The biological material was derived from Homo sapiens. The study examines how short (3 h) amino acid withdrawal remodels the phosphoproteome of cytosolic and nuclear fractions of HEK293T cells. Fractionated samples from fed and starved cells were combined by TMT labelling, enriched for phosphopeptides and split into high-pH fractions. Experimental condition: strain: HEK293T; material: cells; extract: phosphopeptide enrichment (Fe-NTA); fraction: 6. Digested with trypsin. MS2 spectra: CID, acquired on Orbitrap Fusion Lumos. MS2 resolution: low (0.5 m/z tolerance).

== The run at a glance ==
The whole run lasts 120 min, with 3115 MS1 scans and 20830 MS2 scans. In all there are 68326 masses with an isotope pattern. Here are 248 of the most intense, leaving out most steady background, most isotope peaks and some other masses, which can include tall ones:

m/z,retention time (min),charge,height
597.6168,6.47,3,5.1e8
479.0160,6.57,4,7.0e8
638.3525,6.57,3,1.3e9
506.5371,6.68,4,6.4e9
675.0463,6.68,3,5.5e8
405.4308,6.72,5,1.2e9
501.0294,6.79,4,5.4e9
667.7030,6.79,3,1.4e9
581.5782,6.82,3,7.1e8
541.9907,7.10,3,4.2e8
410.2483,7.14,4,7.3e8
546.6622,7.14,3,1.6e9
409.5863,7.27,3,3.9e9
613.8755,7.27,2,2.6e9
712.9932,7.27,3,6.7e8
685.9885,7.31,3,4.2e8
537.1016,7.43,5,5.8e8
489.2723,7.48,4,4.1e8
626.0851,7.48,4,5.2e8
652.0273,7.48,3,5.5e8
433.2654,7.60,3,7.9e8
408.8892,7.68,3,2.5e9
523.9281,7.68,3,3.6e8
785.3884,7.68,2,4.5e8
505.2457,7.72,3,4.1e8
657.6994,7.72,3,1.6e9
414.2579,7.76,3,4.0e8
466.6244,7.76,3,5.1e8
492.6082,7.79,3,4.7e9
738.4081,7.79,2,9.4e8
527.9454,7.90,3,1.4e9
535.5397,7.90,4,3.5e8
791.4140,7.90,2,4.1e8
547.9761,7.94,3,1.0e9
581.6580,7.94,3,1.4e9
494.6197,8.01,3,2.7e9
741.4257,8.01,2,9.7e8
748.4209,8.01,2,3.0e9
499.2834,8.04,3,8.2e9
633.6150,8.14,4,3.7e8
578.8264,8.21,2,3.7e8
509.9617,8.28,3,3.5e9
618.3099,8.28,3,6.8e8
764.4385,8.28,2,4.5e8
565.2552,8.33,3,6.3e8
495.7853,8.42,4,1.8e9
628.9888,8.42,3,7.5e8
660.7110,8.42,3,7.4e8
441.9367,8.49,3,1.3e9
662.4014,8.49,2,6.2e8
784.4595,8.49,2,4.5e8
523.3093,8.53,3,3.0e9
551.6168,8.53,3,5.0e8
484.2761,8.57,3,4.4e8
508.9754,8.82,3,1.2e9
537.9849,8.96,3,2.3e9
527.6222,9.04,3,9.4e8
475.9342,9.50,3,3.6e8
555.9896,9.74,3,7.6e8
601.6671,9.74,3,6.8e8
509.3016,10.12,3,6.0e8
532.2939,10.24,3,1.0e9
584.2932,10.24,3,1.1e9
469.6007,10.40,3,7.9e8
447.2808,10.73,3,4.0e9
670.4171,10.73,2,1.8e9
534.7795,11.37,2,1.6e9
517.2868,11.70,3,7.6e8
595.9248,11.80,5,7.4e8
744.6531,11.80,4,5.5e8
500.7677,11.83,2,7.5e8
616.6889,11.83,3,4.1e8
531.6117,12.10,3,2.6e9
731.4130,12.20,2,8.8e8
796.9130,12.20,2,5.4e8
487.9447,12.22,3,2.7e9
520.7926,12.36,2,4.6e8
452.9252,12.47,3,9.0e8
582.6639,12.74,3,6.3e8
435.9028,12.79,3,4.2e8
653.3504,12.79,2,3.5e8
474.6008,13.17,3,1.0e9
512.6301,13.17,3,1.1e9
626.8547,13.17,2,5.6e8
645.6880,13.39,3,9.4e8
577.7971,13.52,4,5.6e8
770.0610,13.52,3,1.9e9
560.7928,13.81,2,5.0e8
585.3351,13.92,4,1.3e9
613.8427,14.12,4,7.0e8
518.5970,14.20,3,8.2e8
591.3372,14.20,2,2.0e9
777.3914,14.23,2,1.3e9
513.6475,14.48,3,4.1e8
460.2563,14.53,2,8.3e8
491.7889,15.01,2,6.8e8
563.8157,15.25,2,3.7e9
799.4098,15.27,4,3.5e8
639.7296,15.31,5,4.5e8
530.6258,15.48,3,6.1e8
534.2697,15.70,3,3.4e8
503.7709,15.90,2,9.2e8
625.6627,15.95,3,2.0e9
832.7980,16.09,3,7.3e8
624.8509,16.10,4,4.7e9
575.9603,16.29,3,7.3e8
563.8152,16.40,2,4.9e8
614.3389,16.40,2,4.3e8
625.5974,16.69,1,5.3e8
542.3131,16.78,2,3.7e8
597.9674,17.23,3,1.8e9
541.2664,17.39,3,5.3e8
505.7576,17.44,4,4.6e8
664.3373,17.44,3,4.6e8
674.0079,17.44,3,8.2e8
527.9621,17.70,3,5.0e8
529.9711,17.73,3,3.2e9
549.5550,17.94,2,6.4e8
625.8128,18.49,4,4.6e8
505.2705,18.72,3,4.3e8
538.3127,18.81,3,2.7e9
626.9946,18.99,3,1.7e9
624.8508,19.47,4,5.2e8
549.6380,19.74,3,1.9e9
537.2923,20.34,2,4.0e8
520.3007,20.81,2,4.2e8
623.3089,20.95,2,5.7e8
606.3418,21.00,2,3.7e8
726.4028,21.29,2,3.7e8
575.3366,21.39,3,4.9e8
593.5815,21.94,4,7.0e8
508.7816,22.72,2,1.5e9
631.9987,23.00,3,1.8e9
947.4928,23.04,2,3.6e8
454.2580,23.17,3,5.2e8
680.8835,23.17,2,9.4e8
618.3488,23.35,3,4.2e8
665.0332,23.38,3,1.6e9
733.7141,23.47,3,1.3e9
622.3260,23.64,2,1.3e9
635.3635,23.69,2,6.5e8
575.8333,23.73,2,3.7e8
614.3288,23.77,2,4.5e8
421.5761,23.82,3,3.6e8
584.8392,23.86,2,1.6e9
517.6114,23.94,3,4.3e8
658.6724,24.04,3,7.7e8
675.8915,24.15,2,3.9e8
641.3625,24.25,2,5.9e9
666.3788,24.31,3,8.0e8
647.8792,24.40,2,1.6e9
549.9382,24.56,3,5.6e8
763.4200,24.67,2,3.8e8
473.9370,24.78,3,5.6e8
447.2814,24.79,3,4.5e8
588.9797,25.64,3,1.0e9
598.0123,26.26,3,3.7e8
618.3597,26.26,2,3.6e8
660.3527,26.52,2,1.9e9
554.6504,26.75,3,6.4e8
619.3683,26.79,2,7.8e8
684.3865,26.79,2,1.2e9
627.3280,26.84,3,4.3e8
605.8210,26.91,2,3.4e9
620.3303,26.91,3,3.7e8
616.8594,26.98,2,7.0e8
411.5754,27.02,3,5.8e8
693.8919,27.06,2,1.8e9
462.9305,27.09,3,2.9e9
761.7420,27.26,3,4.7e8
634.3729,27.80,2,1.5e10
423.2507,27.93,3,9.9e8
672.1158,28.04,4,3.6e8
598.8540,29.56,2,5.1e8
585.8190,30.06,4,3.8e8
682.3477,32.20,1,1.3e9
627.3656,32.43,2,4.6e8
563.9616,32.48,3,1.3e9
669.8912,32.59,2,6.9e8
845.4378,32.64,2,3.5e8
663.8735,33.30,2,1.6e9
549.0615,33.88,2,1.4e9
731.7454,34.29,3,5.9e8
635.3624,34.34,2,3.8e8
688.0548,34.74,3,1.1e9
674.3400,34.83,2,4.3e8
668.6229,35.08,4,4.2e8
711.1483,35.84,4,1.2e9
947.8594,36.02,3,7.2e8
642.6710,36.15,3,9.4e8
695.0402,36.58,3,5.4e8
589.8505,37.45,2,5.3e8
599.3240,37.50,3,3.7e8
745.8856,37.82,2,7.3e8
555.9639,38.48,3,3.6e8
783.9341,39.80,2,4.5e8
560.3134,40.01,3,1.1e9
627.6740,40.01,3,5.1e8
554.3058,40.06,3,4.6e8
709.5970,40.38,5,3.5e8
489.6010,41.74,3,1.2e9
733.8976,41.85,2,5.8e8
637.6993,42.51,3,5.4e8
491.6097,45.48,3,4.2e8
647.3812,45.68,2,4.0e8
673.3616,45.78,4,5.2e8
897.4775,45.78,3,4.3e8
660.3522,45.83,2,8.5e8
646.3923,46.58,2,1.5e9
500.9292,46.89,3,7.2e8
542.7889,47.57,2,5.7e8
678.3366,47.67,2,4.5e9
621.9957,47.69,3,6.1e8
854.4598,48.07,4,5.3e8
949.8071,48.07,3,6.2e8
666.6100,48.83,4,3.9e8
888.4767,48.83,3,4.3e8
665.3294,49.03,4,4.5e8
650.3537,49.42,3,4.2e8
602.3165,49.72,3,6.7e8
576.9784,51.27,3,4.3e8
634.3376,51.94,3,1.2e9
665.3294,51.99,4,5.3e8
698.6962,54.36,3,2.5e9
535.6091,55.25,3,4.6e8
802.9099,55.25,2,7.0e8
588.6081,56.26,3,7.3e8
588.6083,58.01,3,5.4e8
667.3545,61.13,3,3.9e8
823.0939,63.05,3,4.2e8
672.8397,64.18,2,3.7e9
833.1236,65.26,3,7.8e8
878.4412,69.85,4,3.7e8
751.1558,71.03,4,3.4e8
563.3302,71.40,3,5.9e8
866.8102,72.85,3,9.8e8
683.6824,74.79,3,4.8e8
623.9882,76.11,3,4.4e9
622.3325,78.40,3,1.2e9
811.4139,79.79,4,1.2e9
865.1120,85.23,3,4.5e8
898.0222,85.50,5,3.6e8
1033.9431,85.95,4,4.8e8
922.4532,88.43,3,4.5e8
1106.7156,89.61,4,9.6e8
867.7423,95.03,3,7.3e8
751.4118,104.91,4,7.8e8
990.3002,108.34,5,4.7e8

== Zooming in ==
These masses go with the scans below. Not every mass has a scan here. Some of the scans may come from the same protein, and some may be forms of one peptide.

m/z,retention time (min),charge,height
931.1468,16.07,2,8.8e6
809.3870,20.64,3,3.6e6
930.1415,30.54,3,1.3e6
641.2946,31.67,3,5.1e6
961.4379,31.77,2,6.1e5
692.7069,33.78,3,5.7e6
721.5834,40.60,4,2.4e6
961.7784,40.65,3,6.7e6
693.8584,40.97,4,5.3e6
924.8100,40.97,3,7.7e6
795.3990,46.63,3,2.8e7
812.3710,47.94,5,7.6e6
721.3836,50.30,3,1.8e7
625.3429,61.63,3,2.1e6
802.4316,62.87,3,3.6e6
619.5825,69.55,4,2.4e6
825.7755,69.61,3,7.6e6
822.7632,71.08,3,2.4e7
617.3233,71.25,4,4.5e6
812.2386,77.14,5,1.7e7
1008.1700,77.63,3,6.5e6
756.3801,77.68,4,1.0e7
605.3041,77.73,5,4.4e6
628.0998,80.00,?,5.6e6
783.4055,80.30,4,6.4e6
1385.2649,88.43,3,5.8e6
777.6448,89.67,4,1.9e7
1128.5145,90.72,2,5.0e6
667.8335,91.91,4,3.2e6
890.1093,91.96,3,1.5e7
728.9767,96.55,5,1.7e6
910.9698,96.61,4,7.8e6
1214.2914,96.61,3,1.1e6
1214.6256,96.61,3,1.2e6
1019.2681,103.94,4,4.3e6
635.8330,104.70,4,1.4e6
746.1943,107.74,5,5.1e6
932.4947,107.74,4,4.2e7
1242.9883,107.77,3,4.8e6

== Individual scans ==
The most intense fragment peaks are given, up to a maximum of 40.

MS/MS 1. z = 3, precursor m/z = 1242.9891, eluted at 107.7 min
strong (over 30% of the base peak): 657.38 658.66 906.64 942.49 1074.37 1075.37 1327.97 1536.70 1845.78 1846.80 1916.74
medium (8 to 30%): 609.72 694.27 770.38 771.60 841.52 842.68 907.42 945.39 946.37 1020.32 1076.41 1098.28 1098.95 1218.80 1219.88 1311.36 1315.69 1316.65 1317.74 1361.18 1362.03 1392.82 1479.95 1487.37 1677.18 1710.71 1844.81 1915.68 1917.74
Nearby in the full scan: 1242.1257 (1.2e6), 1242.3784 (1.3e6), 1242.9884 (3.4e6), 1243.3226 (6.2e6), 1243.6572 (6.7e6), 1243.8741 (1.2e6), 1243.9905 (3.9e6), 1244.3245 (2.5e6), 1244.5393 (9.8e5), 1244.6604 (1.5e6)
Likeliest peptide: [TMT6plex]-SEAEDLAEPLSSTEGVAPLSQAPS[Phospho]PLAIPAIK[TMT6plex]
Match confidence: 0.90
Labelled peaks:
mz,ion
657.38,y4
770.38,y5
841.52,y6
1218.80,y9
1315.69,y10
658.66,y10++
906.64,y15++
1020.32,y18++
945.39,b7
1074.37,b8
1844.81,b16
609.72,y9++ or y10-H3PO4++
942.49,y16++ or y17-H3PO4++
946.37,b7 isotope
1075.37,b8 isotope
1219.88,y9 isotope
1316.65,y10 isotope

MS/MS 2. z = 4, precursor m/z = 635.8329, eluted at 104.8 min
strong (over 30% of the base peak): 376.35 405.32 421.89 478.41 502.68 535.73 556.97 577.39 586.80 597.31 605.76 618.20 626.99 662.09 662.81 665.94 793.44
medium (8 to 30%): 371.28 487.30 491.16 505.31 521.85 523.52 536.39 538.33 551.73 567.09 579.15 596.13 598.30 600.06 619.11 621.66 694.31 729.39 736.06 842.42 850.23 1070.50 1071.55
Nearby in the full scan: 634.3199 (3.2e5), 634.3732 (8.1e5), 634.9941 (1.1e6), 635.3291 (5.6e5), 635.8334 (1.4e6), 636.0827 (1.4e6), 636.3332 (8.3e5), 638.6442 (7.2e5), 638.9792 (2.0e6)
Likeliest peptide: [TMT6plex]-LEQEILDFIGNNES[Phospho]PRK[TMT6plex]
Match confidence: 0.99
Labelled peaks:
mz,ion
376.35,y1
577.39,y7++
605.76,y8++
662.81,y9++
736.06,y10++
491.16,y10+++
793.44,y11++
850.23,y12++
567.09,y12+++
729.39,b4
842.42,b5
1070.50,b7
665.94,b9++
694.31,b10++
556.97,y8-H3PO4++
1071.55,b7 isotope

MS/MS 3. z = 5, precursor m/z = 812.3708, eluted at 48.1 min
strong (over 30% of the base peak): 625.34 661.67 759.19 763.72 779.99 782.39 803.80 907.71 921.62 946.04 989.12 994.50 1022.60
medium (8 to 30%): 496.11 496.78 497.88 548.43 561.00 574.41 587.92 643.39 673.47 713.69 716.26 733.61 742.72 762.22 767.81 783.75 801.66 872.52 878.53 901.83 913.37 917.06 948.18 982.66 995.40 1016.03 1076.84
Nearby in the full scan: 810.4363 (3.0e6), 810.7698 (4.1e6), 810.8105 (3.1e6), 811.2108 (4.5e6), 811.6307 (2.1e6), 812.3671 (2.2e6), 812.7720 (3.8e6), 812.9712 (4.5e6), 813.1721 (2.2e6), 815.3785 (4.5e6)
Likeliest peptide: [TMT6plex]-STGVSFWTQDSDENEQEQQS[Phospho]DTEEGSNK[TMT6plex]K[TMT6plex]
Match confidence: 0.40
Runners-up: [TMT6plex]-STGVSFWTQDS[Phospho]DENEQEQQSDTEEGSNK[TMT6plex]K[TMT6plex] - 0.20; [TMT6plex]-STGVSFWTQDSDENEQEQQSDT[Phospho]EEGSNK[TMT6plex]K[TMT6plex] - 0.20; [TMT6plex]-STGVSFWTQDSDENEQEQQSDTEEGS[Phospho]NK[TMT6plex]K[TMT6plex] - 0.05
Too few site-determining ions to place the modification firmly.
Labelled peaks for the leading candidate:
mz,ion
733.61,y2
561.00,y6++
716.26,y14+++
759.19,y15+++
907.71,y19+++
946.04,y20+++
1022.60,y22+++
574.41,b4
661.67,b5
994.50,b7
643.39,b5-H2O
948.18,b15-H2O++
995.40,b7 isotope

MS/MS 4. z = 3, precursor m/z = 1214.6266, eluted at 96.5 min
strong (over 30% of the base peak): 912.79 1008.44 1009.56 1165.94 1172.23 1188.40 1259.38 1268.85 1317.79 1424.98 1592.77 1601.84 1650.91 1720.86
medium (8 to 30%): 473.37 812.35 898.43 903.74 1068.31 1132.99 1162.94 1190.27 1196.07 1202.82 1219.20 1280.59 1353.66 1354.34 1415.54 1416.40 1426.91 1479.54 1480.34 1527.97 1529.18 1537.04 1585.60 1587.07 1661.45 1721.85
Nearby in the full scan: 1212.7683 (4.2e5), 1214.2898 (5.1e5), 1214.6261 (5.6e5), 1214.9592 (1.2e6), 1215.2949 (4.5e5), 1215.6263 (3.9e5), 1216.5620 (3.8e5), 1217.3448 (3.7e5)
Likeliest peptide: [TMT6plex]-LPEQPVDVPSEIADS[Phospho]SMTRPQELPELPK[TMT6plex] picked at isotope +1
Match confidence: 0.15
Runners-up: [TMT6plex]-LPEQPVDVPSEIADSS[Phospho]MTRPQELPELPK[TMT6plex] picked at isotope +1 - 0.10; [TMT6plex]-LPEQPVDVPSEIADSS[Phospho]MTRPQ[Deamidated]ELPELPK[TMT6plex] - 0.10; [TMT6plex]-LPEQPVDVPSEIADSSMT[Phospho]RPQELPELPK[TMT6plex] picked at isotope +1 - 0.05; something unlisted - 0.60
Labelled peaks for the leading candidate:
mz,ion
473.37,y2
812.35,y5
1219.20,y19++
1068.31,y26+++
1008.44,b7
1650.91,y12-NH3
912.79,y14-H3PO4++
1132.99,b19-H3PO4++
1479.54,b25-H3PO4++
1415.54,b23++ or y23-H2O++
1527.97,y25-H2O++ or b25++
1537.04,y11 or y25++
1009.56,b7 isotope

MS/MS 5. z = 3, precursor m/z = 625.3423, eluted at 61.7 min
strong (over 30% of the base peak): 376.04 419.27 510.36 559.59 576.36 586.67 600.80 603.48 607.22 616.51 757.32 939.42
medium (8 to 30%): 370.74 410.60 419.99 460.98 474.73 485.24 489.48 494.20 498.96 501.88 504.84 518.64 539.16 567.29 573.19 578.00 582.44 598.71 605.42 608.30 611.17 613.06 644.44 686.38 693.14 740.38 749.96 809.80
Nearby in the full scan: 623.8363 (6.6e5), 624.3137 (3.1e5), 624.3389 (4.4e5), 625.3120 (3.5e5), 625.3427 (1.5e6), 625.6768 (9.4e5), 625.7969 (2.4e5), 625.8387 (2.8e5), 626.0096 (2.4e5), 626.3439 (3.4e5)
Likeliest peptide: [TMT6plex]-IELGDVT[Phospho]PHNIK[TMT6plex]
Match confidence: 0.95
Labelled peaks:
mz,ion
376.04,y1
489.48,y2
603.48,y3
740.38,y4
370.74,y4++
419.27,y5++
559.59,y7++
757.32,b5
749.96,b11++
460.98,y6-H3PO4++
939.42,b7-H3PO4
644.44,b10-H3PO4++

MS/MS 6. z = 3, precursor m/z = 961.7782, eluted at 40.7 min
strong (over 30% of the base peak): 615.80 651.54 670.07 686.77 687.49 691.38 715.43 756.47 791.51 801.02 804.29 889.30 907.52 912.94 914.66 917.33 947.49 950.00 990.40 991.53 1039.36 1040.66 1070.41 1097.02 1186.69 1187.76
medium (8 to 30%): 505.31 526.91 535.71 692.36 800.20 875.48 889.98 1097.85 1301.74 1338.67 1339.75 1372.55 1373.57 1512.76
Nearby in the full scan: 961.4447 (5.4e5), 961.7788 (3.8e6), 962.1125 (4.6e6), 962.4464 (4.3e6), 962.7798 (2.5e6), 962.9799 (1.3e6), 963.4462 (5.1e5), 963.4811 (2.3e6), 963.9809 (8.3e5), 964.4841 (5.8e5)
Likeliest peptide: [TMT6plex]-EMEHNTVC[Carbamidomethyl]AAGTS[Phospho]PVGEIGEEK[TMT6plex]
Match confidence: 0.95
Labelled peaks:
mz,ion
505.31,y2
691.38,y4
804.29,y5
990.40,y7
1186.69,y9
907.52,y15++
1070.41,b7
535.71,b7++
615.80,b8++
1301.74,b9
651.54,b9++
1372.55,b10
686.77,b10++
715.43,b11++
947.49,b15++
1040.66,b17++
1097.02,b18++
526.91,b7-H2O++
1512.76,b12-H2O
800.20,b13-H3PO4++
756.47,y12++ or b4
692.36,y4 isotope
991.53,y7 isotope
1187.76,y9 isotope
1373.57,b10 isotope

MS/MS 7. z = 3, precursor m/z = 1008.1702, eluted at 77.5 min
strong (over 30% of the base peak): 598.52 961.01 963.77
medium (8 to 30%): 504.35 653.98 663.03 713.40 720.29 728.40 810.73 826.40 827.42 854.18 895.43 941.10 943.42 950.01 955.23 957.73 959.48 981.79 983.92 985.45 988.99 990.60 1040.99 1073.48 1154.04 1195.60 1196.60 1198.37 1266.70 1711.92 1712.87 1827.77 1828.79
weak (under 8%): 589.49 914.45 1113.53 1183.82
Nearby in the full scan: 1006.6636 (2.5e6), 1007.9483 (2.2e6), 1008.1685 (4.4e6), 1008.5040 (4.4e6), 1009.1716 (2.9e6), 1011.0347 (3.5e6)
Likeliest peptide: [TMT6plex]-VAELALSLSSTS[Phospho]DDEPPSSVSHGAK[TMT6plex]
Match confidence: 0.35
Runners-up: [TMT6plex]-VAELALSLSS[Phospho]TSDDEPPSSVSHGAK[TMT6plex] - 0.30; [TMT6plex]-VAELALSLSST[Phospho]SDDEPPSSVSHGAK[TMT6plex] - 0.25; [TMT6plex]-VAELALSLS[Phospho]STSDDEPPSSVSHGAK[TMT6plex] - 0.05
Too few site-determining ions to place the modification firmly.
Labelled peaks for the leading candidate:
mz,ion
504.35,y3
728.40,y5
1195.60,y10
598.52,y10++
663.03,y11++
720.29,y12++
955.23,y16++
713.40,b5
826.40,b6
1113.53,b9
1827.77,b15
589.49,y10-H2O++
950.01,y17-H3PO4++
895.43,b7-H2O
1183.82,b10-NH3
1196.60,y10 isotope
1828.79,b15 isotope

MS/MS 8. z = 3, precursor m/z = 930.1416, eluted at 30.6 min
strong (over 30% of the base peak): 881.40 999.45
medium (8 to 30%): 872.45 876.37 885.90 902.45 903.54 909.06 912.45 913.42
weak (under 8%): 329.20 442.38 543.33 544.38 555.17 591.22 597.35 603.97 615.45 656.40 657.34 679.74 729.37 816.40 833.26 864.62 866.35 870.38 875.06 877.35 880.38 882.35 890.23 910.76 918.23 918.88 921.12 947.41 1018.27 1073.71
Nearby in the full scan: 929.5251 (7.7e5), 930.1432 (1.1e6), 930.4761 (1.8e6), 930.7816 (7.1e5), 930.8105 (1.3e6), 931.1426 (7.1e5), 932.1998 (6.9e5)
Likeliest peptide: [TMT6plex]-K[TMT6plex]S[Phospho]PLIESTANM[Oxidation]DNNQSQK[TMT6plex]
Match confidence: 0.85
Runners-up: something unlisted - 0.15
Labelled peaks:
mz,ion
591.22,y3
947.41,y6
1018.27,y16++
603.97,b6++
816.40,y5-NH3
656.40,b2-H3PO4
555.17,b6-H3PO4++
872.45,b12-H3PO4++
912.45,b12-H2O++
657.34,b2-H3PO4 isotope

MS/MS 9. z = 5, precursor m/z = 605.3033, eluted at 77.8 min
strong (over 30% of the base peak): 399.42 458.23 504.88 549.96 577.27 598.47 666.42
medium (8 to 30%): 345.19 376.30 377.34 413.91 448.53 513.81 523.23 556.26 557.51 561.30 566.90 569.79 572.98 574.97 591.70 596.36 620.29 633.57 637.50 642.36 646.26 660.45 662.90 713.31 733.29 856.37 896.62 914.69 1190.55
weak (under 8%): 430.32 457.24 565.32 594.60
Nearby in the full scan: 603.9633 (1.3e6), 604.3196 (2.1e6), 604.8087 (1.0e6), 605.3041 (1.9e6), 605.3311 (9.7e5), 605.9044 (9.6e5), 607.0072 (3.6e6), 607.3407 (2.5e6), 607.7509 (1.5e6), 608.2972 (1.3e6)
Likeliest peptide: [TMT6plex]-VAELALSLSS[Phospho]TSDDEPPSSVSHGAK[TMT6plex]
Match confidence: 0.30
Runners-up: [TMT6plex]-VAELALSLSSTS[Phospho]DDEPPSSVSHGAK[TMT6plex] - 0.25; [TMT6plex]-VAELALSLS[Phospho]STSDDEPPSSVSHGAK[TMT6plex] - 0.15; [TMT6plex]-VAELALSLSST[Phospho]SDDEPPSSVSHGAK[TMT6plex] - 0.10; something unlisted - 0.20
Too few site-determining ions to place the modification firmly.
Labelled peaks for the leading candidate:
mz,ion
376.30,y1
458.23,y7++
549.96,y9++
598.47,y10++
662.90,y11++
637.50,y16+++
666.42,y17+++
733.29,y19+++
642.36,b4
713.31,b5
457.24,b7++
557.51,b9++
430.32,y2-NH3
914.69,b15++ or y7

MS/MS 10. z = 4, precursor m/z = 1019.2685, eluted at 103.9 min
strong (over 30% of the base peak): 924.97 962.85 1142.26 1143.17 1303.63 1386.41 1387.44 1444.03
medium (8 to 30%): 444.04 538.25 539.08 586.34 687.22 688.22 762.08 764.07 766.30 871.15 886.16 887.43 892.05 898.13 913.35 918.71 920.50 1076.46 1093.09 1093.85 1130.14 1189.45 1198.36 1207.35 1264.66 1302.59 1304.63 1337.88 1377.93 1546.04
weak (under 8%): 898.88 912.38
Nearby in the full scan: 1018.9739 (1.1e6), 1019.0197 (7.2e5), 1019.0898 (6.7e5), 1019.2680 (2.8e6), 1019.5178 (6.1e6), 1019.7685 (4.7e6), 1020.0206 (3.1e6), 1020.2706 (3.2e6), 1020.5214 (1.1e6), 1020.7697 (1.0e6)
Likeliest peptide: [TMT6plex]-EVQTPQ[Deamidated]YLNPFDEPEAFVTIK[TMT6plex]DS[Phospho]PPQSTK[TMT6plex]
Match confidence: 0.55
Runners-up: [TMT6plex]-EVQ[Deamidated]TPQYLNPFDEPEAFVTIK[TMT6plex]DS[Phospho]PPQSTK[TMT6plex] - 0.15; [TMT6plex]-EVQTPQYLN[Deamidated]PFDEPEAFVTIK[TMT6plex]DS[Phospho]PPQSTK[TMT6plex] - 0.10; something unlisted - 0.20
Labelled peaks for the leading candidate:
mz,ion
1093.85,y15++
1142.26,y16++
1337.88,y19++
1386.41,y20++
962.85,y21+++
1130.14,y25+++
586.34,b3
687.22,b4
913.35,b6
1076.46,b7
1189.45,b8
1303.63,b9
871.15,y12-H3PO4++
1093.09,y16-H3PO4++
766.30,b5-H2O
1546.04,b23-H3PO4++
886.16,y19-H2O+++ or y6
892.05,y19+++ or y20-H3PO4+++
1304.63,b9 isotope

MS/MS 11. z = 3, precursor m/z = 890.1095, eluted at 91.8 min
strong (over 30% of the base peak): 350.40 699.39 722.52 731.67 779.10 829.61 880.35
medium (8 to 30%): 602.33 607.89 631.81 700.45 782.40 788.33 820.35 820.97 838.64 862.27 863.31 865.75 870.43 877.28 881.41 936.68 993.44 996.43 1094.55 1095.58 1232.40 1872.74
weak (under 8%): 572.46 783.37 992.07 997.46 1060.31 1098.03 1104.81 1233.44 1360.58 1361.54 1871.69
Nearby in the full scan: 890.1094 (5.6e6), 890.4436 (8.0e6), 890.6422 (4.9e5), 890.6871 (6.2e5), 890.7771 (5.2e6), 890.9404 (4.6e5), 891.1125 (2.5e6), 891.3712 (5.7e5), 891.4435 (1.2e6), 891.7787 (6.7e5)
Likeliest peptide: [TMT6plex]-YFDEEFTAQTITIT[Phospho]PPEK[TMT6plex]
Match confidence: 0.99
Labelled peaks:
mz,ion
602.33,y3
699.39,y4
350.40,y4++
880.35,y5
993.44,y6
1094.55,y7
1060.31,b6
1232.40,b8
1360.58,b9
731.67,b10++
788.33,b11++
838.64,b12++
782.40,y5-H3PO4
862.27,y5-H2O
996.43,y7-H3PO4
722.52,b10-H2O++
779.10,b11-H2O++
1871.69,b14-H3PO4
936.68,b14-H3PO4++
1098.03,b17-H3PO4++
829.61,b12-H2O++ or y13-H3PO4++
700.45,y4 isotope
881.41,y5 isotope
997.46,y7-H3PO4 isotope
1095.58,y7 isotope
1233.44,b8 isotope
1361.54,b9 isotope

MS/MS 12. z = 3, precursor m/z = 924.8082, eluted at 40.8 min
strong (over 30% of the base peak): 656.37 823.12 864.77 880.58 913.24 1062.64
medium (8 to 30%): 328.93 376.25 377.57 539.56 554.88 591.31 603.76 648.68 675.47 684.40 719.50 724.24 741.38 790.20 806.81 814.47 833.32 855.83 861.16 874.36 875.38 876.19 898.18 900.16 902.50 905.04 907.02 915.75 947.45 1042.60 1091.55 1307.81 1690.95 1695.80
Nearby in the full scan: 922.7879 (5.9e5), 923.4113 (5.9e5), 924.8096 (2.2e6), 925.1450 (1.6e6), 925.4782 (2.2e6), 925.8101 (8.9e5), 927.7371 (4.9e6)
Compared with scan 8, the neutral mass is about 16.00 Da lighter. Recurring here: scan 8's b6++, y3 and y6.
Likeliest peptide: [TMT6plex]-K[TMT6plex]S[Phospho]PLIESTANMDNNQSQK[TMT6plex]
Match confidence: 0.99
Labelled peaks:
mz,ion
376.25,y1
591.31,y3
719.50,y4
833.32,y5
947.45,y6
1062.64,y7
1695.80,y13
905.04,y14++
539.56,b5++
603.76,b6++
855.83,b11++
913.24,b12++
1091.55,b15++
656.37,b2-H3PO4
328.93,b2-H3PO4++
554.88,b6-H3PO4++
684.40,b9-H3PO4++
741.38,b10-H3PO4++
806.81,b11-H3PO4++
864.77,b12-H3PO4++
1042.60,b15-H3PO4++
377.57,b3-H3PO4++ or b2++

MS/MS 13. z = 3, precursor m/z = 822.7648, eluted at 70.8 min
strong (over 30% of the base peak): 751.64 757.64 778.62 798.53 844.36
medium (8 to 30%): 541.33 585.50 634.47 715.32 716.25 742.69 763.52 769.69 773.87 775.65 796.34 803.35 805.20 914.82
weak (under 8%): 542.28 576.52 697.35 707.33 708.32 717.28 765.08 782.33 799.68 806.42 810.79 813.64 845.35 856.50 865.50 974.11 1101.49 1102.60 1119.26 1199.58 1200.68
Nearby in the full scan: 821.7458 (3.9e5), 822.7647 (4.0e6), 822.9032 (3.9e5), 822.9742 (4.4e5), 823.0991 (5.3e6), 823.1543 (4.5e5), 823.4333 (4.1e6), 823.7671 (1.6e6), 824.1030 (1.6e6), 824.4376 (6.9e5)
Likeliest peptide: [TMT6plex]-DLSTS[Phospho]PK[TMT6plex]PSPIPS[Phospho]PVLGR
Match confidence: 0.50
Runners-up: [TMT6plex]-DLS[Phospho]TSPK[TMT6plex]PSPIPS[Phospho]PVLGR - 0.25; [TMT6plex]-DLST[Phospho]SPK[TMT6plex]PSPIPS[Phospho]PVLGR - 0.10
Too few site-determining ions to place the modification firmly.
Labelled peaks for the leading candidate:
mz,ion
541.33,y5
805.20,y7
1199.58,y11
707.33,y7-H3PO4
1101.49,y11-H3PO4
715.32,b5-H3PO4
585.50,b7-H3PO4++
782.33,b11-H3PO4++
914.82,b13-H3PO4++
778.62,y13-H3PO4++ or y12++
542.28,y5 isotope
716.25,b5-H3PO4 isotope
1200.68,y11 isotope

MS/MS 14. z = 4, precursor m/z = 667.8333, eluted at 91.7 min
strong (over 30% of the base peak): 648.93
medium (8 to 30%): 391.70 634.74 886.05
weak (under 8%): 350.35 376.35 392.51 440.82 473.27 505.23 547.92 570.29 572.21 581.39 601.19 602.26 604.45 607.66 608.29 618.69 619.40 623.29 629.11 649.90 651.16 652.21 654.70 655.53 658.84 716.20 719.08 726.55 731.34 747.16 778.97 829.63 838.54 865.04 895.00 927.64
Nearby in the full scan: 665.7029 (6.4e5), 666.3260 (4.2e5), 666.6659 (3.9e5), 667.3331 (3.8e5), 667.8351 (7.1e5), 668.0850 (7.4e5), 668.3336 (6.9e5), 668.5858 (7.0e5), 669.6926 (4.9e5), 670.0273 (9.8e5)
The same neutral mass as scan 11, in a different charge state and at about the same time. Shared peaks include scan 11's b10++, b12++, y3 and y4++.
Likeliest peptide: [TMT6plex]-YFDEEFTAQTITIT[Phospho]PPEK[TMT6plex]
Match confidence: 0.99
Labelled peaks:
mz,ion
376.35,y1
602.26,y3
350.35,y4++
440.82,y5++
547.92,y7++
604.45,y8++
719.08,y10++
655.53,b3
731.34,b10++
838.54,b12++
895.00,b13++
391.70,y5-H3PO4++
778.97,b11-H2O++
886.05,b13-H2O++

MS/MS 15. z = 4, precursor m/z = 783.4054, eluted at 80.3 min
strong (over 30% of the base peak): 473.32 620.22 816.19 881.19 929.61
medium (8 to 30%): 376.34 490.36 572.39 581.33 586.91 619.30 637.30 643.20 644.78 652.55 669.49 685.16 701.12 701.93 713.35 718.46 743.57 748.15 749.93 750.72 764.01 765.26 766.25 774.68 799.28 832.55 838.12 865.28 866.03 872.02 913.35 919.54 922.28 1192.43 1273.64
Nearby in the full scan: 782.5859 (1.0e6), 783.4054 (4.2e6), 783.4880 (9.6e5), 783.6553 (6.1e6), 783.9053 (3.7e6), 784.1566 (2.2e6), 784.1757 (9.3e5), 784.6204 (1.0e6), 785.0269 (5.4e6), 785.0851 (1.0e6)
Likeliest peptide: [TMT6plex]-AGVQS[Phospho]GT[Phospho]NALLVVK[TMT6plex]HRDM[Oxidation]NEK[TMT6plex]
Match confidence: 0.98
Labelled peaks:
mz,ion
376.34,y1
619.30,y3
766.25,y4
881.19,y5
816.19,y9++
865.28,y10++
922.28,y11++
1273.64,y17++
644.78,b10++
701.12,b11++
838.12,b18+++
652.55,b11-H3PO4++
750.72,b12++ or b16+++

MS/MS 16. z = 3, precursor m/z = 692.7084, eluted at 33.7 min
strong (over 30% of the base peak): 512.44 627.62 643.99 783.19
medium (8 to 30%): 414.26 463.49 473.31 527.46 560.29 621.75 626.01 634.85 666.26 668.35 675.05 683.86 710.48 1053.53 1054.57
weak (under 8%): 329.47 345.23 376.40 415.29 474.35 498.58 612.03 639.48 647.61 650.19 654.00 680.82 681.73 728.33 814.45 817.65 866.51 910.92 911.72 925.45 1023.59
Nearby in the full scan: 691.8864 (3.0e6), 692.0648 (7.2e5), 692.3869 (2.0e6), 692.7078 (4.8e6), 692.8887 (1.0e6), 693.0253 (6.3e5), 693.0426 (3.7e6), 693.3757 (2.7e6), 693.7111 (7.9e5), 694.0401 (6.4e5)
Likeliest peptide: [TMT6plex]-DS[Phospho]PGK[TMT6plex]PPMAPPSK[TMT6plex]
Match confidence: 0.99
Labelled peaks:
mz,ion
376.40,y1
560.29,y3
329.47,y4++
728.33,y5
1053.53,y8
527.46,y8++
783.19,y11++
866.51,y12++
345.23,b1
666.26,b4
1023.59,b5
675.05,b8++
639.48,y4-H2O
817.65,y12-H3PO4++
414.26,b2-H3PO4
925.45,b5-H3PO4
626.01,b8-H3PO4++
463.49,y2 or b5-H3PO4++
710.48,b9++ or y5-H2O
415.29,b2-H3PO4 isotope
1054.57,y8 isotope

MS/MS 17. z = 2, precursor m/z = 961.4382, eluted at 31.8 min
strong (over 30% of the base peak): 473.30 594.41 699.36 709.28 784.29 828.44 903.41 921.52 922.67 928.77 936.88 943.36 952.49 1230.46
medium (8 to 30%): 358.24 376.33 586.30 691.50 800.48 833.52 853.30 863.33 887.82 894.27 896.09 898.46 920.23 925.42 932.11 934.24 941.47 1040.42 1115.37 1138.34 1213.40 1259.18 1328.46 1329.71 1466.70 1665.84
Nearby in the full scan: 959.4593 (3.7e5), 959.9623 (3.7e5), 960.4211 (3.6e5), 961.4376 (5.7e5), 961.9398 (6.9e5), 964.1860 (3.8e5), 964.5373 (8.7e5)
Likeliest peptide: [TMT6plex]-QHSSDS[Phospho]FDDAFK[TMT6plex]
Match confidence: 0.95
Labelled peaks:
mz,ion
376.33,y1
594.41,y3
709.28,y4
1138.34,y7
358.24,b1
784.29,b5
1213.40,b8
1328.46,b9
1040.42,y7-H3PO4
1329.71,y10-H3PO4
1466.70,y11-H3PO4
853.30,b6-H3PO4
934.24,b6-NH3
1115.37,b8-H3PO4
1230.46,b9-H3PO4
952.49,precursor-H2O++

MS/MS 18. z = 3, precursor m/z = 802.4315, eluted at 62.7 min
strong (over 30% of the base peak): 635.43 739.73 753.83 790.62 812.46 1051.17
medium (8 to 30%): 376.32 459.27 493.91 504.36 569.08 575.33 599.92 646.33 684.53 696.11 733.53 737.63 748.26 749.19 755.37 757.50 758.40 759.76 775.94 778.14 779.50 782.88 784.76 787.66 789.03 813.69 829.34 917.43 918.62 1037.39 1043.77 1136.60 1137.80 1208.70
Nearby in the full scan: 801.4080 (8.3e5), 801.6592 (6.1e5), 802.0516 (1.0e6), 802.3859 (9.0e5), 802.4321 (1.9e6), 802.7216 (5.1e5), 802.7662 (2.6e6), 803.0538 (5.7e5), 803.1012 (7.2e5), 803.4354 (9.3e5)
Likeliest peptide: [TMT6plex]-LLEVQPQVANS[Phospho]PSSAAQK[TMT6plex]
Match confidence: 0.99
Labelled peaks:
mz,ion
376.32,y1
504.36,y2
575.33,y3
646.33,y4
733.53,y5
917.43,y7
459.27,y7++
599.92,y9++
635.43,y10++
749.19,y12++
684.53,b4
812.46,b5
1037.39,b7
1136.60,b8
493.91,y8-H3PO4++
696.11,b11-H3PO4++
918.62,y7 isotope

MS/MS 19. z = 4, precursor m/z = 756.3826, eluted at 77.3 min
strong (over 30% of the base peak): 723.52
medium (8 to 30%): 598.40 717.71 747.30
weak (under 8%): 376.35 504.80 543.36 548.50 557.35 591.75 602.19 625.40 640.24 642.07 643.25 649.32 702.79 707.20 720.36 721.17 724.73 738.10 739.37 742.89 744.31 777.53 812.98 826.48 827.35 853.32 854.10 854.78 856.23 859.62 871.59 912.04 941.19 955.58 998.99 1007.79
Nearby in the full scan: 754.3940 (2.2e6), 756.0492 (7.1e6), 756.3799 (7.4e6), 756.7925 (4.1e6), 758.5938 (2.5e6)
Likeliest peptide: [TMT6plex]-VAELALSLSS[Phospho]TSDDEPPSSVSHGAK[TMT6plex]
Match confidence: 0.30
Runners-up: [TMT6plex]-VAELALSLSSTS[Phospho]DDEPPSSVSHGAK[TMT6plex] - 0.25; [TMT6plex]-VAELALSLSST[Phospho]SDDEPPSSVSHGAK[TMT6plex] - 0.15; [TMT6plex]-VAELALSLS[Phospho]STSDDEPPSSVSHGAK[TMT6plex] - 0.10; something unlisted - 0.20
Too few site-determining ions to place the modification firmly.
Labelled peaks for the leading candidate:
mz,ion
598.40,y10++
557.35,b9++

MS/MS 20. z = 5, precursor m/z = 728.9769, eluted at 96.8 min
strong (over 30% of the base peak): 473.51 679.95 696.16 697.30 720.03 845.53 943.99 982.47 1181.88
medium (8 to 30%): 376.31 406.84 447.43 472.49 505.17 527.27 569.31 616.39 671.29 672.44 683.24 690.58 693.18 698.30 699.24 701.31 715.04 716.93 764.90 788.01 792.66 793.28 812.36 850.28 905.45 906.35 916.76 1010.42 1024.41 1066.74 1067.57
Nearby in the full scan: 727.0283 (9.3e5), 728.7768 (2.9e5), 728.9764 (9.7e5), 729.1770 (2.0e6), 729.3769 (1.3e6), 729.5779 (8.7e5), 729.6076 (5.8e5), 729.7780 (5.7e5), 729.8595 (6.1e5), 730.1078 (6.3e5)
Likeliest peptide: [TMT6plex]-LPEQPVDVPS[Phospho]EIADSSMTRPQELPELPK[TMT6plex]
Match confidence: 0.30
Runners-up: [TMT6plex]-LPEQPVDVPSEIADS[Phospho]SMTRPQELPELPK[TMT6plex] - 0.30; [TMT6plex]-LPEQPVDVPSEIADSS[Phospho]MTRPQELPELPK[TMT6plex] - 0.20; [TMT6plex]-LPEQPVDVPSEIADSSMT[Phospho]RPQELPELPK[TMT6plex] - 0.10
Too few site-determining ions to place the modification firmly.
Labelled peaks for the leading candidate:
mz,ion
376.31,y1
473.51,y2
812.36,y5
406.84,y5++
845.53,y20+++
982.47,y24+++
697.30,b4
943.99,b15++
1181.88,b19++
569.31,b3 or y3-NH3
698.30,b4 isotope

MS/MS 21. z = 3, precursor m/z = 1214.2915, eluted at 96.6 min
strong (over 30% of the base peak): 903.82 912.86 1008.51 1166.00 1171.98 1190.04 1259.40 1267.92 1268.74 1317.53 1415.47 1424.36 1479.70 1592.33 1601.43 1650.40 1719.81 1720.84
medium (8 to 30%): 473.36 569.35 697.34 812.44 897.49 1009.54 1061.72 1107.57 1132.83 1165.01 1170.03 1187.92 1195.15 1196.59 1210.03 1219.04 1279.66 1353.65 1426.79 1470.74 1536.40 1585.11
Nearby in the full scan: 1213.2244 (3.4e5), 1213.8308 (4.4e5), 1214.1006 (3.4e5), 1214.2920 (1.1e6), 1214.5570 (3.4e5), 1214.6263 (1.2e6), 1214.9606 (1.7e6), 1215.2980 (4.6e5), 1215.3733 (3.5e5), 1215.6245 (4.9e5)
Likeliest peptide: [TMT6plex]-LPEQPVDVPSEIADSS[Phospho]MTRPQELPELPK[TMT6plex]
Match confidence: 0.45
Runners-up: [TMT6plex]-LPEQPVDVPSEIADS[Phospho]SMTRPQELPELPK[TMT6plex] - 0.30; [TMT6plex]-LPEQPVDVPSEIADSSMT[Phospho]RPQELPELPK[TMT6plex] - 0.20
Too few site-determining ions to place the modification firmly.
Labelled peaks for the leading candidate:
mz,ion
473.36,y2
812.44,y5
1279.66,y9
1219.04,y19++
1267.92,y20++
1317.53,y21++
1424.36,y23++
1601.43,y26++
697.34,b4
1008.51,b7
1107.57,b8
1719.81,b14
903.82,b15++
1415.47,b23++
1585.11,b26++
1170.03,y19-H3PO4++
1210.03,y19-H2O++
1592.33,y26-H2O++
1132.83,b19-H3PO4++
1479.70,b25-H3PO4++
569.35,b3 or y3-NH3
1009.54,b7 isotope
1720.84,b14 isotope

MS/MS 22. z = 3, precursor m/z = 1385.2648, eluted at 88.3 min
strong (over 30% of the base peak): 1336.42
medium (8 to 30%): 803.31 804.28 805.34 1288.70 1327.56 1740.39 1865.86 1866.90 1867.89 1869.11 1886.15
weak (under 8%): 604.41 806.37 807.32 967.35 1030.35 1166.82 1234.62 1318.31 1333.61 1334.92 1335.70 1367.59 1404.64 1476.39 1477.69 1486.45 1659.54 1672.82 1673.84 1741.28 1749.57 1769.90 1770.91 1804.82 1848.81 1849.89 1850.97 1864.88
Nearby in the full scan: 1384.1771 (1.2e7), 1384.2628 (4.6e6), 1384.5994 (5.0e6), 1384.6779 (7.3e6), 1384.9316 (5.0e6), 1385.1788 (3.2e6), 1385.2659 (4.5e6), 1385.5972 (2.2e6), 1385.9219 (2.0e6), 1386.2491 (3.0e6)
Likeliest peptide: no confident match

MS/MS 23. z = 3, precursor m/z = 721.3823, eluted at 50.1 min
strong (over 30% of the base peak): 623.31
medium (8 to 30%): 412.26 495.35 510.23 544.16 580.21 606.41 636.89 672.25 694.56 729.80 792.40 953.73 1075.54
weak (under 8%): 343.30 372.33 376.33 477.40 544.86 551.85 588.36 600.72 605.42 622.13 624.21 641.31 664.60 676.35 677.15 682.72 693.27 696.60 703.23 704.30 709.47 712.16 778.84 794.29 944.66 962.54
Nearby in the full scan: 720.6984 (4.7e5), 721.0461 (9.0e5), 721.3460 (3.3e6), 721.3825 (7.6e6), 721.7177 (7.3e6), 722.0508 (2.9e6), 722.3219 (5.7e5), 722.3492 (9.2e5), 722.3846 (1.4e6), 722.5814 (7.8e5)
Likeliest peptide: [TMT6plex]-S[Phospho]K[TMT6plex]SMDLGIADETK[TMT6plex]
Match confidence: 0.65
Runners-up: [TMT6plex]-SK[TMT6plex]S[Phospho]MDLGIADETK[TMT6plex] - 0.30
Too few site-determining ions to place the modification firmly.
Labelled peaks for the leading candidate:
mz,ion
376.33,y1
477.40,y2
606.41,y3
792.40,y5
962.54,y7
1075.54,y8
544.16,b5++
600.72,b6++
778.84,b10++
588.36,y3-H2O
372.33,b3-H3PO4++
412.26,b3-H2O++
495.35,b5-H3PO4++
551.85,b6-H3PO4++
580.21,b7-H3PO4++
636.89,b8-H3PO4++
672.25,b9-H3PO4++
729.80,b10-H3PO4++
794.29,b11-H3PO4++

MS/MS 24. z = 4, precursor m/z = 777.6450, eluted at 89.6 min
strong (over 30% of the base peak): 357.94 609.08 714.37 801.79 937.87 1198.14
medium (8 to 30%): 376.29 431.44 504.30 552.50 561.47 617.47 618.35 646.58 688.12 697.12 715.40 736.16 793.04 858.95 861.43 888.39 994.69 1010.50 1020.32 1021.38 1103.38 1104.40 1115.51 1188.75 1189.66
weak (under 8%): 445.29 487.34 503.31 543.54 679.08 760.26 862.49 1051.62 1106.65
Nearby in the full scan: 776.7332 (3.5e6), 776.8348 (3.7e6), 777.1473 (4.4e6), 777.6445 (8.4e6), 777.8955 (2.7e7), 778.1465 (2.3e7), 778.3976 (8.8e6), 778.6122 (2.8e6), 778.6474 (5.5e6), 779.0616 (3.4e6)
Likeliest peptide: [TMT6plex]-NTPS[Phospho]PDVTLGTNPGTEDIQFPIQK[TMT6plex]
Match confidence: 0.80
Runners-up: [TMT6plex]-NT[Phospho]PSPDVTLGTNPGTEDIQFPIQK[TMT6plex] - 0.05
Too few site-determining ions to place the modification firmly.
Labelled peaks for the leading candidate:
mz,ion
376.29,y1
504.30,y2
617.47,y3
714.37,y4
357.94,y4++
861.43,y5
431.44,y5++
801.79,y12++
858.95,y13++
937.87,y15++
445.29,b2
1020.32,b7
487.34,y2-NH3
1103.38,b8-H2O
1104.40,b8-NH3
1188.75,b20-H2O++
715.40,y4 isotope
1021.38,b7 isotope

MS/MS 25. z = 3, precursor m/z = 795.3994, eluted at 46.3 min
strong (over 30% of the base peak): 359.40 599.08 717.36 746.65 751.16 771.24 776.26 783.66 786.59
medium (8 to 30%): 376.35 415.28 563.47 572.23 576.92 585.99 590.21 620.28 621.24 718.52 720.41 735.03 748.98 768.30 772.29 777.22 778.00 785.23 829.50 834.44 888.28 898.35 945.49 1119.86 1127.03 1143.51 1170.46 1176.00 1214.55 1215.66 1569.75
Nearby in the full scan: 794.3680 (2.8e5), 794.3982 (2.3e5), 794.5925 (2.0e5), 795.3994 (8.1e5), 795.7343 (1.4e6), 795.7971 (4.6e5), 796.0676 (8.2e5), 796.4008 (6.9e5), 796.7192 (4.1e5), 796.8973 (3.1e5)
Likeliest peptide: [TMT6plex]-ASIANSDGPTAGS[Phospho]QTPPFK[TMT6plex]
Match confidence: 0.70
Runners-up: [TMT6plex]-ASIANSDGPTAGSQT[Phospho]PPFK[TMT6plex] - 0.20
Too few site-determining ions to place the modification firmly.
Labelled peaks for the leading candidate:
mz,ion
376.35,y1
620.28,y3
717.36,y4
359.40,y4++
1170.46,y8
585.99,y8++
621.24,y9++
720.41,y11++
748.98,y12++
888.28,b7
945.49,b8
1143.51,b10
1214.55,b11
783.66,b14++
834.44,b15++
563.47,b10-H2O++
599.08,b11-H2O++
735.03,b14-H3PO4++
1569.75,b15-H3PO4
785.23,b15-H3PO4++
572.23,b4 or b10++
898.35,y15-NH3++ or y15-H2O++
718.52,y4 isotope
1215.66,b11 isotope

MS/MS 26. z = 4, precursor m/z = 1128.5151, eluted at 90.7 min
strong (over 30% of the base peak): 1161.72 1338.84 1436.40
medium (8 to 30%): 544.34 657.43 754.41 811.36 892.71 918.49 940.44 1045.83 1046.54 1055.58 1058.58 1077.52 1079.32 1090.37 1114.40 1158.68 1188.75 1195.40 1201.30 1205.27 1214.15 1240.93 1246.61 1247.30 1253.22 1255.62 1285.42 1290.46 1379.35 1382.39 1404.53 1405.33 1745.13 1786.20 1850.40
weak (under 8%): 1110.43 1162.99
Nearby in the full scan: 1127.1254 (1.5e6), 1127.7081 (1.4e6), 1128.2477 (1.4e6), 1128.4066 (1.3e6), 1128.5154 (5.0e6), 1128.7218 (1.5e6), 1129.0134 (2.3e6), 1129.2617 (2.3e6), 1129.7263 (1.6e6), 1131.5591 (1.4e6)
Likeliest peptide: [TMT6plex]-YDVDLSLTTQDTEHDM[Oxidation]VISTS[Phospho]PSGGS[Phospho]EADIEGPLPAK[TMT6plex] picked at isotope +1
Match confidence: 0.10
Runners-up: [TMT6plex]-YDVDLS[Phospho]LTTQDTEHDM[Oxidation]VISTS[Phospho]PSGGSEADIEGPLPAK[TMT6plex] picked at isotope +1 - 0.10; [TMT6plex]-YDVDLSLTTQDTEHDM[Oxidation]VISTS[Phospho]PS[Phospho]GGSEADIEGPLPAK[TMT6plex] picked at isotope +1 - 0.10; [TMT6plex]-YDVDLSLTTQDTEHDM[Oxidation]VIS[Phospho]TS[Phospho]PSGGSEADIEGPLPAK[TMT6plex] picked at isotope +1 - 0.05; something unlisted - 0.65
Too few site-determining ions to place the modification firmly.
Labelled peaks for the leading candidate:
mz,ion
544.34,y3
657.43,y4
754.41,y5
811.36,y6
940.44,y7
1201.30,y21++
1055.58,b16++
1161.72,b18++
1205.27,b19++
1255.62,b20++
1850.40,b31++
1045.83,y19-H3PO4++
1246.61,b20-H2O++
1382.39,b23-H3PO4++
1338.84,b22-H3PO4++ or b21++

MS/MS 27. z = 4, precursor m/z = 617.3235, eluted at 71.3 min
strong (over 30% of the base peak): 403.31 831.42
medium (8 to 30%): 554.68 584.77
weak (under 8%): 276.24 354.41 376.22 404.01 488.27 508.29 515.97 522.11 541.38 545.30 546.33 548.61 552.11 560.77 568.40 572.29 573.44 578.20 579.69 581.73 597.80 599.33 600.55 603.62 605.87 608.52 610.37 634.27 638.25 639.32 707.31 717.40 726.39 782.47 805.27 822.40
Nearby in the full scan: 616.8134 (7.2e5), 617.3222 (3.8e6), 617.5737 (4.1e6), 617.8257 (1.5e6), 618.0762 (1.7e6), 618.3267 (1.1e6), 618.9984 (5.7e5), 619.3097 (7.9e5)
Likeliest peptide: [TMT6plex]-DLSTS[Phospho]PK[TMT6plex]PSPIPS[Phospho]PVLGR
Match confidence: 0.70
Runners-up: [TMT6plex]-DLST[Phospho]SPK[TMT6plex]PSPIPS[Phospho]PVLGR - 0.10; [TMT6plex]-DLSTSPK[TMT6plex]PS[Phospho]PIPS[Phospho]PVLGR - 0.05; something unlisted - 0.15
Too few site-determining ions to place the modification firmly.
Labelled peaks for the leading candidate:
mz,ion
541.38,y5
805.27,y7
403.31,y7++
545.30,b3
831.42,b11++
610.37,y6-H3PO4
782.47,b11-H3PO4++
554.68,b12-H3PO4+++ or b11+++

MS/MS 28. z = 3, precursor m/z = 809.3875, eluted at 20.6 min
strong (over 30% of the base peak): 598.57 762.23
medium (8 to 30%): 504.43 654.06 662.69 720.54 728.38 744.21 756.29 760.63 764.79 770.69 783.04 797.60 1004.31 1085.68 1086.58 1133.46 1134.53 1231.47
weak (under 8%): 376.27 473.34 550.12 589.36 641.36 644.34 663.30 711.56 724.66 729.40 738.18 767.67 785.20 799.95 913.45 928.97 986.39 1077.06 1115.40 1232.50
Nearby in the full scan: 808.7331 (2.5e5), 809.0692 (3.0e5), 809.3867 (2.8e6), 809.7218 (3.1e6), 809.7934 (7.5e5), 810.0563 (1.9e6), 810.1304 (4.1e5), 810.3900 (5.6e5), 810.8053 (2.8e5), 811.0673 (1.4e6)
Likeliest peptide: [TMT6plex]-SLS[Phospho]STSDDEPPSSVSHGAK[TMT6plex]
Match confidence: 0.30
Runners-up: [TMT6plex]-SLSS[Phospho]TSDDEPPSSVSHGAK[TMT6plex] - 0.20; [TMT6plex]-S[Phospho]LSSTSDDEPPSSVSHGAK[TMT6plex] - 0.20; [TMT6plex]-SLSSTS[Phospho]DDEPPSSVSHGAK[TMT6plex] - 0.15
Too few site-determining ions to place the modification firmly.
Labelled peaks for the leading candidate:
mz,ion
376.27,y1
504.43,y3
641.36,y4
728.38,y5
550.12,y9++
598.57,y10++
662.69,y11++
720.54,y12++
785.20,b5
1231.47,b9
589.36,y10-H2O++
654.06,y11-H2O++
1004.31,b8-H3PO4
1133.46,b9-H3PO4
729.40,y5 isotope
1134.53,b9-H3PO4 isotope
1232.50,b9 isotope

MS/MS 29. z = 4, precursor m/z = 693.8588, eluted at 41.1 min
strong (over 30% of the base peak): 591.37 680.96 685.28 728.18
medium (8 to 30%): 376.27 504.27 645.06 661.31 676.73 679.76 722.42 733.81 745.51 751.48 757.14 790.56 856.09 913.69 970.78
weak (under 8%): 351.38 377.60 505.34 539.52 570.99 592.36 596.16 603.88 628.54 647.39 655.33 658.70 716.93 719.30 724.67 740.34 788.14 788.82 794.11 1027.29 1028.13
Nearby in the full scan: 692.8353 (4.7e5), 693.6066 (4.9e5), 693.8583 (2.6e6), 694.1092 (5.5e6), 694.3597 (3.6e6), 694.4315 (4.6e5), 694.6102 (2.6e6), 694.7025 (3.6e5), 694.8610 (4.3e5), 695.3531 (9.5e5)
Same neutral mass as scan 12, in a different charge state and at about the same time. Recurring here: scan 12's b5++, b6++, b11++, b12++, y1, y3 and y4.
Likeliest peptide: [TMT6plex]-K[TMT6plex]S[Phospho]PLIESTANMDNNQSQK[TMT6plex]
Match confidence: 0.95
Labelled peaks:
mz,ion
376.27,y1
504.27,y2
591.37,y3
719.30,y4
740.34,y11++
539.52,b5++
603.88,b6++
647.39,b7++
733.81,b9++
790.56,b10++
856.09,b11++
913.69,b12++
970.78,b13++
680.96,y10-H2O++
505.34,y2 isotope
592.36,y3 isotope

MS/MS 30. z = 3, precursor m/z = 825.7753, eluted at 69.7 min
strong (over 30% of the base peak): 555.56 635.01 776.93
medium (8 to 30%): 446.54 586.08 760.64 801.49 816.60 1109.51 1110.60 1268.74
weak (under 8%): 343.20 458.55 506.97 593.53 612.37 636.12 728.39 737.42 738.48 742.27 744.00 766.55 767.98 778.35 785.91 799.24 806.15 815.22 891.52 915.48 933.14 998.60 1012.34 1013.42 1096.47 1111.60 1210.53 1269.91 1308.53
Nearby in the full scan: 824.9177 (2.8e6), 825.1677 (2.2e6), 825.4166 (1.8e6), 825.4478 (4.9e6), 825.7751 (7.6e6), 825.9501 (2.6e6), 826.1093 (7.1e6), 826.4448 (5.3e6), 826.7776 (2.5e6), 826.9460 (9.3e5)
Likeliest peptide: [TMT6plex]-LLRPLS[Phospho]PVT[Phospho]PPPPNSGSK[TMT6plex]
Match confidence: 0.90
Labelled peaks:
mz,ion
915.48,y7
1012.34,y8
506.97,y8++
1109.51,y9
555.56,y9++
744.00,y12++
343.20,b1
612.37,b3
593.53,b8++
801.49,y6-NH3
778.35,y13-H3PO4++
891.52,b6-H3PO4
446.54,b6-H3PO4++
1268.74,b9-H3PO4
635.01,b9-H3PO4++
1013.42,y8 isotope
1110.60,y9 isotope
1269.91,b9-H3PO4 isotope

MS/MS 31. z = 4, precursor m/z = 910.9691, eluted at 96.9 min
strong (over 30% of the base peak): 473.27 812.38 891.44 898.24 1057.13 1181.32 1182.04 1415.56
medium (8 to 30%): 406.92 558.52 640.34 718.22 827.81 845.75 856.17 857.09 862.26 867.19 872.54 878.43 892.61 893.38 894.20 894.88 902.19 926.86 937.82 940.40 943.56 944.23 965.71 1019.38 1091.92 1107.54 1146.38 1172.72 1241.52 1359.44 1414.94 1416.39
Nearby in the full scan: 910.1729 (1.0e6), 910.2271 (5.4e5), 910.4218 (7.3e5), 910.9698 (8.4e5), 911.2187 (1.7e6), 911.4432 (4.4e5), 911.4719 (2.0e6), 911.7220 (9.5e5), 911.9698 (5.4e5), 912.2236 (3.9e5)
Likeliest peptide: [TMT6plex]-LPEQPVDVPS[Phospho]EIADSSMTRPQELPELPK[TMT6plex]
Match confidence: 0.35
Runners-up: [TMT6plex]-LPEQPVDVPSEIADS[Phospho]SMTRPQELPELPK[TMT6plex] - 0.35; [TMT6plex]-LPEQPVDVPSEIADSS[Phospho]MTRPQELPELPK[TMT6plex] - 0.15; something unlisted - 0.15
Too few site-determining ions to place the modification firmly.
Labelled peaks for the leading candidate:
mz,ion
473.27,y2
812.38,y5
406.92,y5++
640.34,y9++
1107.54,b8
1182.04,b19++
1415.56,b23++
891.44,b14-H2O++
894.88,b15-H3PO4++
1172.72,b19-H2O++
845.75,y20+++ or y21-H3PO4+++
878.43,y21+++ or y13++

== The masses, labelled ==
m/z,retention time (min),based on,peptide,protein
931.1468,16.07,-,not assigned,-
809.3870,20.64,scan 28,[TMT6plex]-SLS[Phospho]STSDDEPPSSVSHGAK[TMT6plex] (site uncertain),CMTR1
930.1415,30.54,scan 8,[TMT6plex]-K[TMT6plex]S[Phospho]PLIESTANM[Oxidation]DNNQSQK[TMT6plex],PPP1R12A
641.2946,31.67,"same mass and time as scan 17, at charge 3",[TMT6plex]-QHSSDS[Phospho]FDDAFK[TMT6plex],CMTR1
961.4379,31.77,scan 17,[TMT6plex]-QHSSDS[Phospho]FDDAFK[TMT6plex],CMTR1
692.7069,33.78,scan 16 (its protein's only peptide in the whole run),[TMT6plex]-DS[Phospho]PGK[TMT6plex]PPMAPPSK[TMT6plex],ATXN7L2 (rests on one peptide)
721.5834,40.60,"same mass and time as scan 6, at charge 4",[TMT6plex]-EMEHNTVC[Carbamidomethyl]AAGTS[Phospho]PVGEIGEEK[TMT6plex],SON
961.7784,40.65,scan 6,[TMT6plex]-EMEHNTVC[Carbamidomethyl]AAGTS[Phospho]PVGEIGEEK[TMT6plex],SON
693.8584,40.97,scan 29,[TMT6plex]-K[TMT6plex]S[Phospho]PLIESTANMDNNQSQK[TMT6plex],PPP1R12A
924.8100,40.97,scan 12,[TMT6plex]-K[TMT6plex]S[Phospho]PLIESTANMDNNQSQK[TMT6plex],PPP1R12A
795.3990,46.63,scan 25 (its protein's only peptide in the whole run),[TMT6plex]-ASIANSDGPTAGS[Phospho]QTPPFK[TMT6plex] (site uncertain),PHACTR2 (rests on one peptide)
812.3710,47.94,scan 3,[TMT6plex]-STGVSFWTQDSDENEQEQQS[Phospho]DTEEGSNK[TMT6plex]K[TMT6plex] (site uncertain),PPP1R12A
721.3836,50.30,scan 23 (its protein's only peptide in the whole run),[TMT6plex]-S[Phospho]K[TMT6plex]SMDLGIADETK[TMT6plex] (site uncertain),PARD3 (rests on one peptide)
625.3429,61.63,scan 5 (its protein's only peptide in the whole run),[TMT6plex]-IELGDVT[Phospho]PHNIK[TMT6plex],NAA50 (rests on one peptide)
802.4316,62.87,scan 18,[TMT6plex]-LLEVQPQVANS[Phospho]PSSAAQK[TMT6plex],EHBP1
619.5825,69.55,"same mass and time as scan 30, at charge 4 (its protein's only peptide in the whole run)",[TMT6plex]-LLRPLS[Phospho]PVT[Phospho]PPPPNSGSK[TMT6plex],SETD5 (rests on one peptide)
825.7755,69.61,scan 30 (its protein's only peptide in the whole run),[TMT6plex]-LLRPLS[Phospho]PVT[Phospho]PPPPNSGSK[TMT6plex],SETD5 (rests on one peptide)
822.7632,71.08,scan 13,[TMT6plex]-DLSTS[Phospho]PK[TMT6plex]PSPIPS[Phospho]PVLGR (site uncertain),EHBP1
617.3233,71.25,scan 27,[TMT6plex]-DLSTS[Phospho]PK[TMT6plex]PSPIPS[Phospho]PVLGR (site uncertain),EHBP1
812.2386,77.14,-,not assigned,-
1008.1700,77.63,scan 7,[TMT6plex]-VAELALSLSSTS[Phospho]DDEPPSSVSHGAK[TMT6plex] (site uncertain),CMTR1
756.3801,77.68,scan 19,[TMT6plex]-VAELALSLSS[Phospho]TSDDEPPSSVSHGAK[TMT6plex] (only a guess),"CMTR1, if the peptide is right"
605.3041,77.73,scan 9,[TMT6plex]-VAELALSLSS[Phospho]TSDDEPPSSVSHGAK[TMT6plex] (site uncertain),CMTR1
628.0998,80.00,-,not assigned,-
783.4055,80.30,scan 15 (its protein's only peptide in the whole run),[TMT6plex]-AGVQS[Phospho]GT[Phospho]NALLVVK[TMT6plex]HRDM[Oxidation]NEK[TMT6plex],PAF1 (rests on one peptide)
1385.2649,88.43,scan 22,not assigned,-
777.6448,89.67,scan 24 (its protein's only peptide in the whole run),[TMT6plex]-NTPS[Phospho]PDVTLGTNPGTEDIQFPIQK[TMT6plex] (site uncertain),SUGP2 (rests on one peptide)
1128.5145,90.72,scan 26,[TMT6plex]-YDVDLSLTTQDTEHDM[Oxidation]VISTS[Phospho]PSGGS[Phospho]EADIEGPLPAK[TMT6plex] picked at isotope +1 (only a guess),"SON, if the peptide is right"
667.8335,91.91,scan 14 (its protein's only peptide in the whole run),[TMT6plex]-YFDEEFTAQTITIT[Phospho]PPEK[TMT6plex],AKT3 (rests on one peptide)
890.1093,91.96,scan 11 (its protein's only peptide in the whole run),[TMT6plex]-YFDEEFTAQTITIT[Phospho]PPEK[TMT6plex],AKT3 (rests on one peptide)
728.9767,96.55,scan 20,[TMT6plex]-LPEQPVDVPS[Phospho]EIADSSMTRPQELPELPK[TMT6plex] (site uncertain),SON
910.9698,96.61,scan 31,[TMT6plex]-LPEQPVDVPS[Phospho]EIADSSMTRPQELPELPK[TMT6plex] (site uncertain),SON
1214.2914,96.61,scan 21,[TMT6plex]-LPEQPVDVPSEIADSS[Phospho]MTRPQELPELPK[TMT6plex] (site uncertain),SON
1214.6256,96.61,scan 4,[TMT6plex]-LPEQPVDVPSEIADS[Phospho]SMTRPQELPELPK[TMT6plex] picked at isotope +1 (only a guess),"SON, if the peptide is right"
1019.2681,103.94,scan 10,[TMT6plex]-EVQTPQ[Deamidated]YLNPFDEPEAFVTIK[TMT6plex]DS[Phospho]PPQSTK[TMT6plex] (uncertain),EHBP1
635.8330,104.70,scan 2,[TMT6plex]-LEQEILDFIGNNES[Phospho]PRK[TMT6plex],R3HDM1
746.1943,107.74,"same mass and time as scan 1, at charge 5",[TMT6plex]-SEAEDLAEPLSSTEGVAPLSQAPS[Phospho]PLAIPAIK[TMT6plex],NFRKB
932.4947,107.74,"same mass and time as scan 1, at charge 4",[TMT6plex]-SEAEDLAEPLSSTEGVAPLSQAPS[Phospho]PLAIPAIK[TMT6plex],NFRKB
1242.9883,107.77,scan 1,[TMT6plex]-SEAEDLAEPLSSTEGVAPLSQAPS[Phospho]PLAIPAIK[TMT6plex],NFRKB

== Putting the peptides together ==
- Scans 3, 8, 12 and 29: 2 peptides of Protein phosphatase 1 regulatory subunit 12A (PPP1R12A, O14974). These scans cover residues 298-315 and 852-880 of its 1030 residues.
- Scans 6, 20, 21 and 31: 2 peptides of Protein SON (SON, P18583). These scans cover residues 339-366 and 1544-1565 of its 2426 residues. Scans 4 and 26 may belong here too.
- Scans 7, 9, 17 and 28: 3 peptides of Cap-specific mRNA (nucleoside-2'-O-)-methyltransferase 1 (CMTR1, Q8N1G2). These scans cover residues 20-44 and 61-72 of its 835 residues. Scan 19 may belong here too.
- Scans 10, 13, 18 and 27: 3 peptides of EH domain-binding protein 1 (EHBP1, Q8NDI1). These scans cover residues 313-341, 424-441 and 954-971 of its 1231 residues.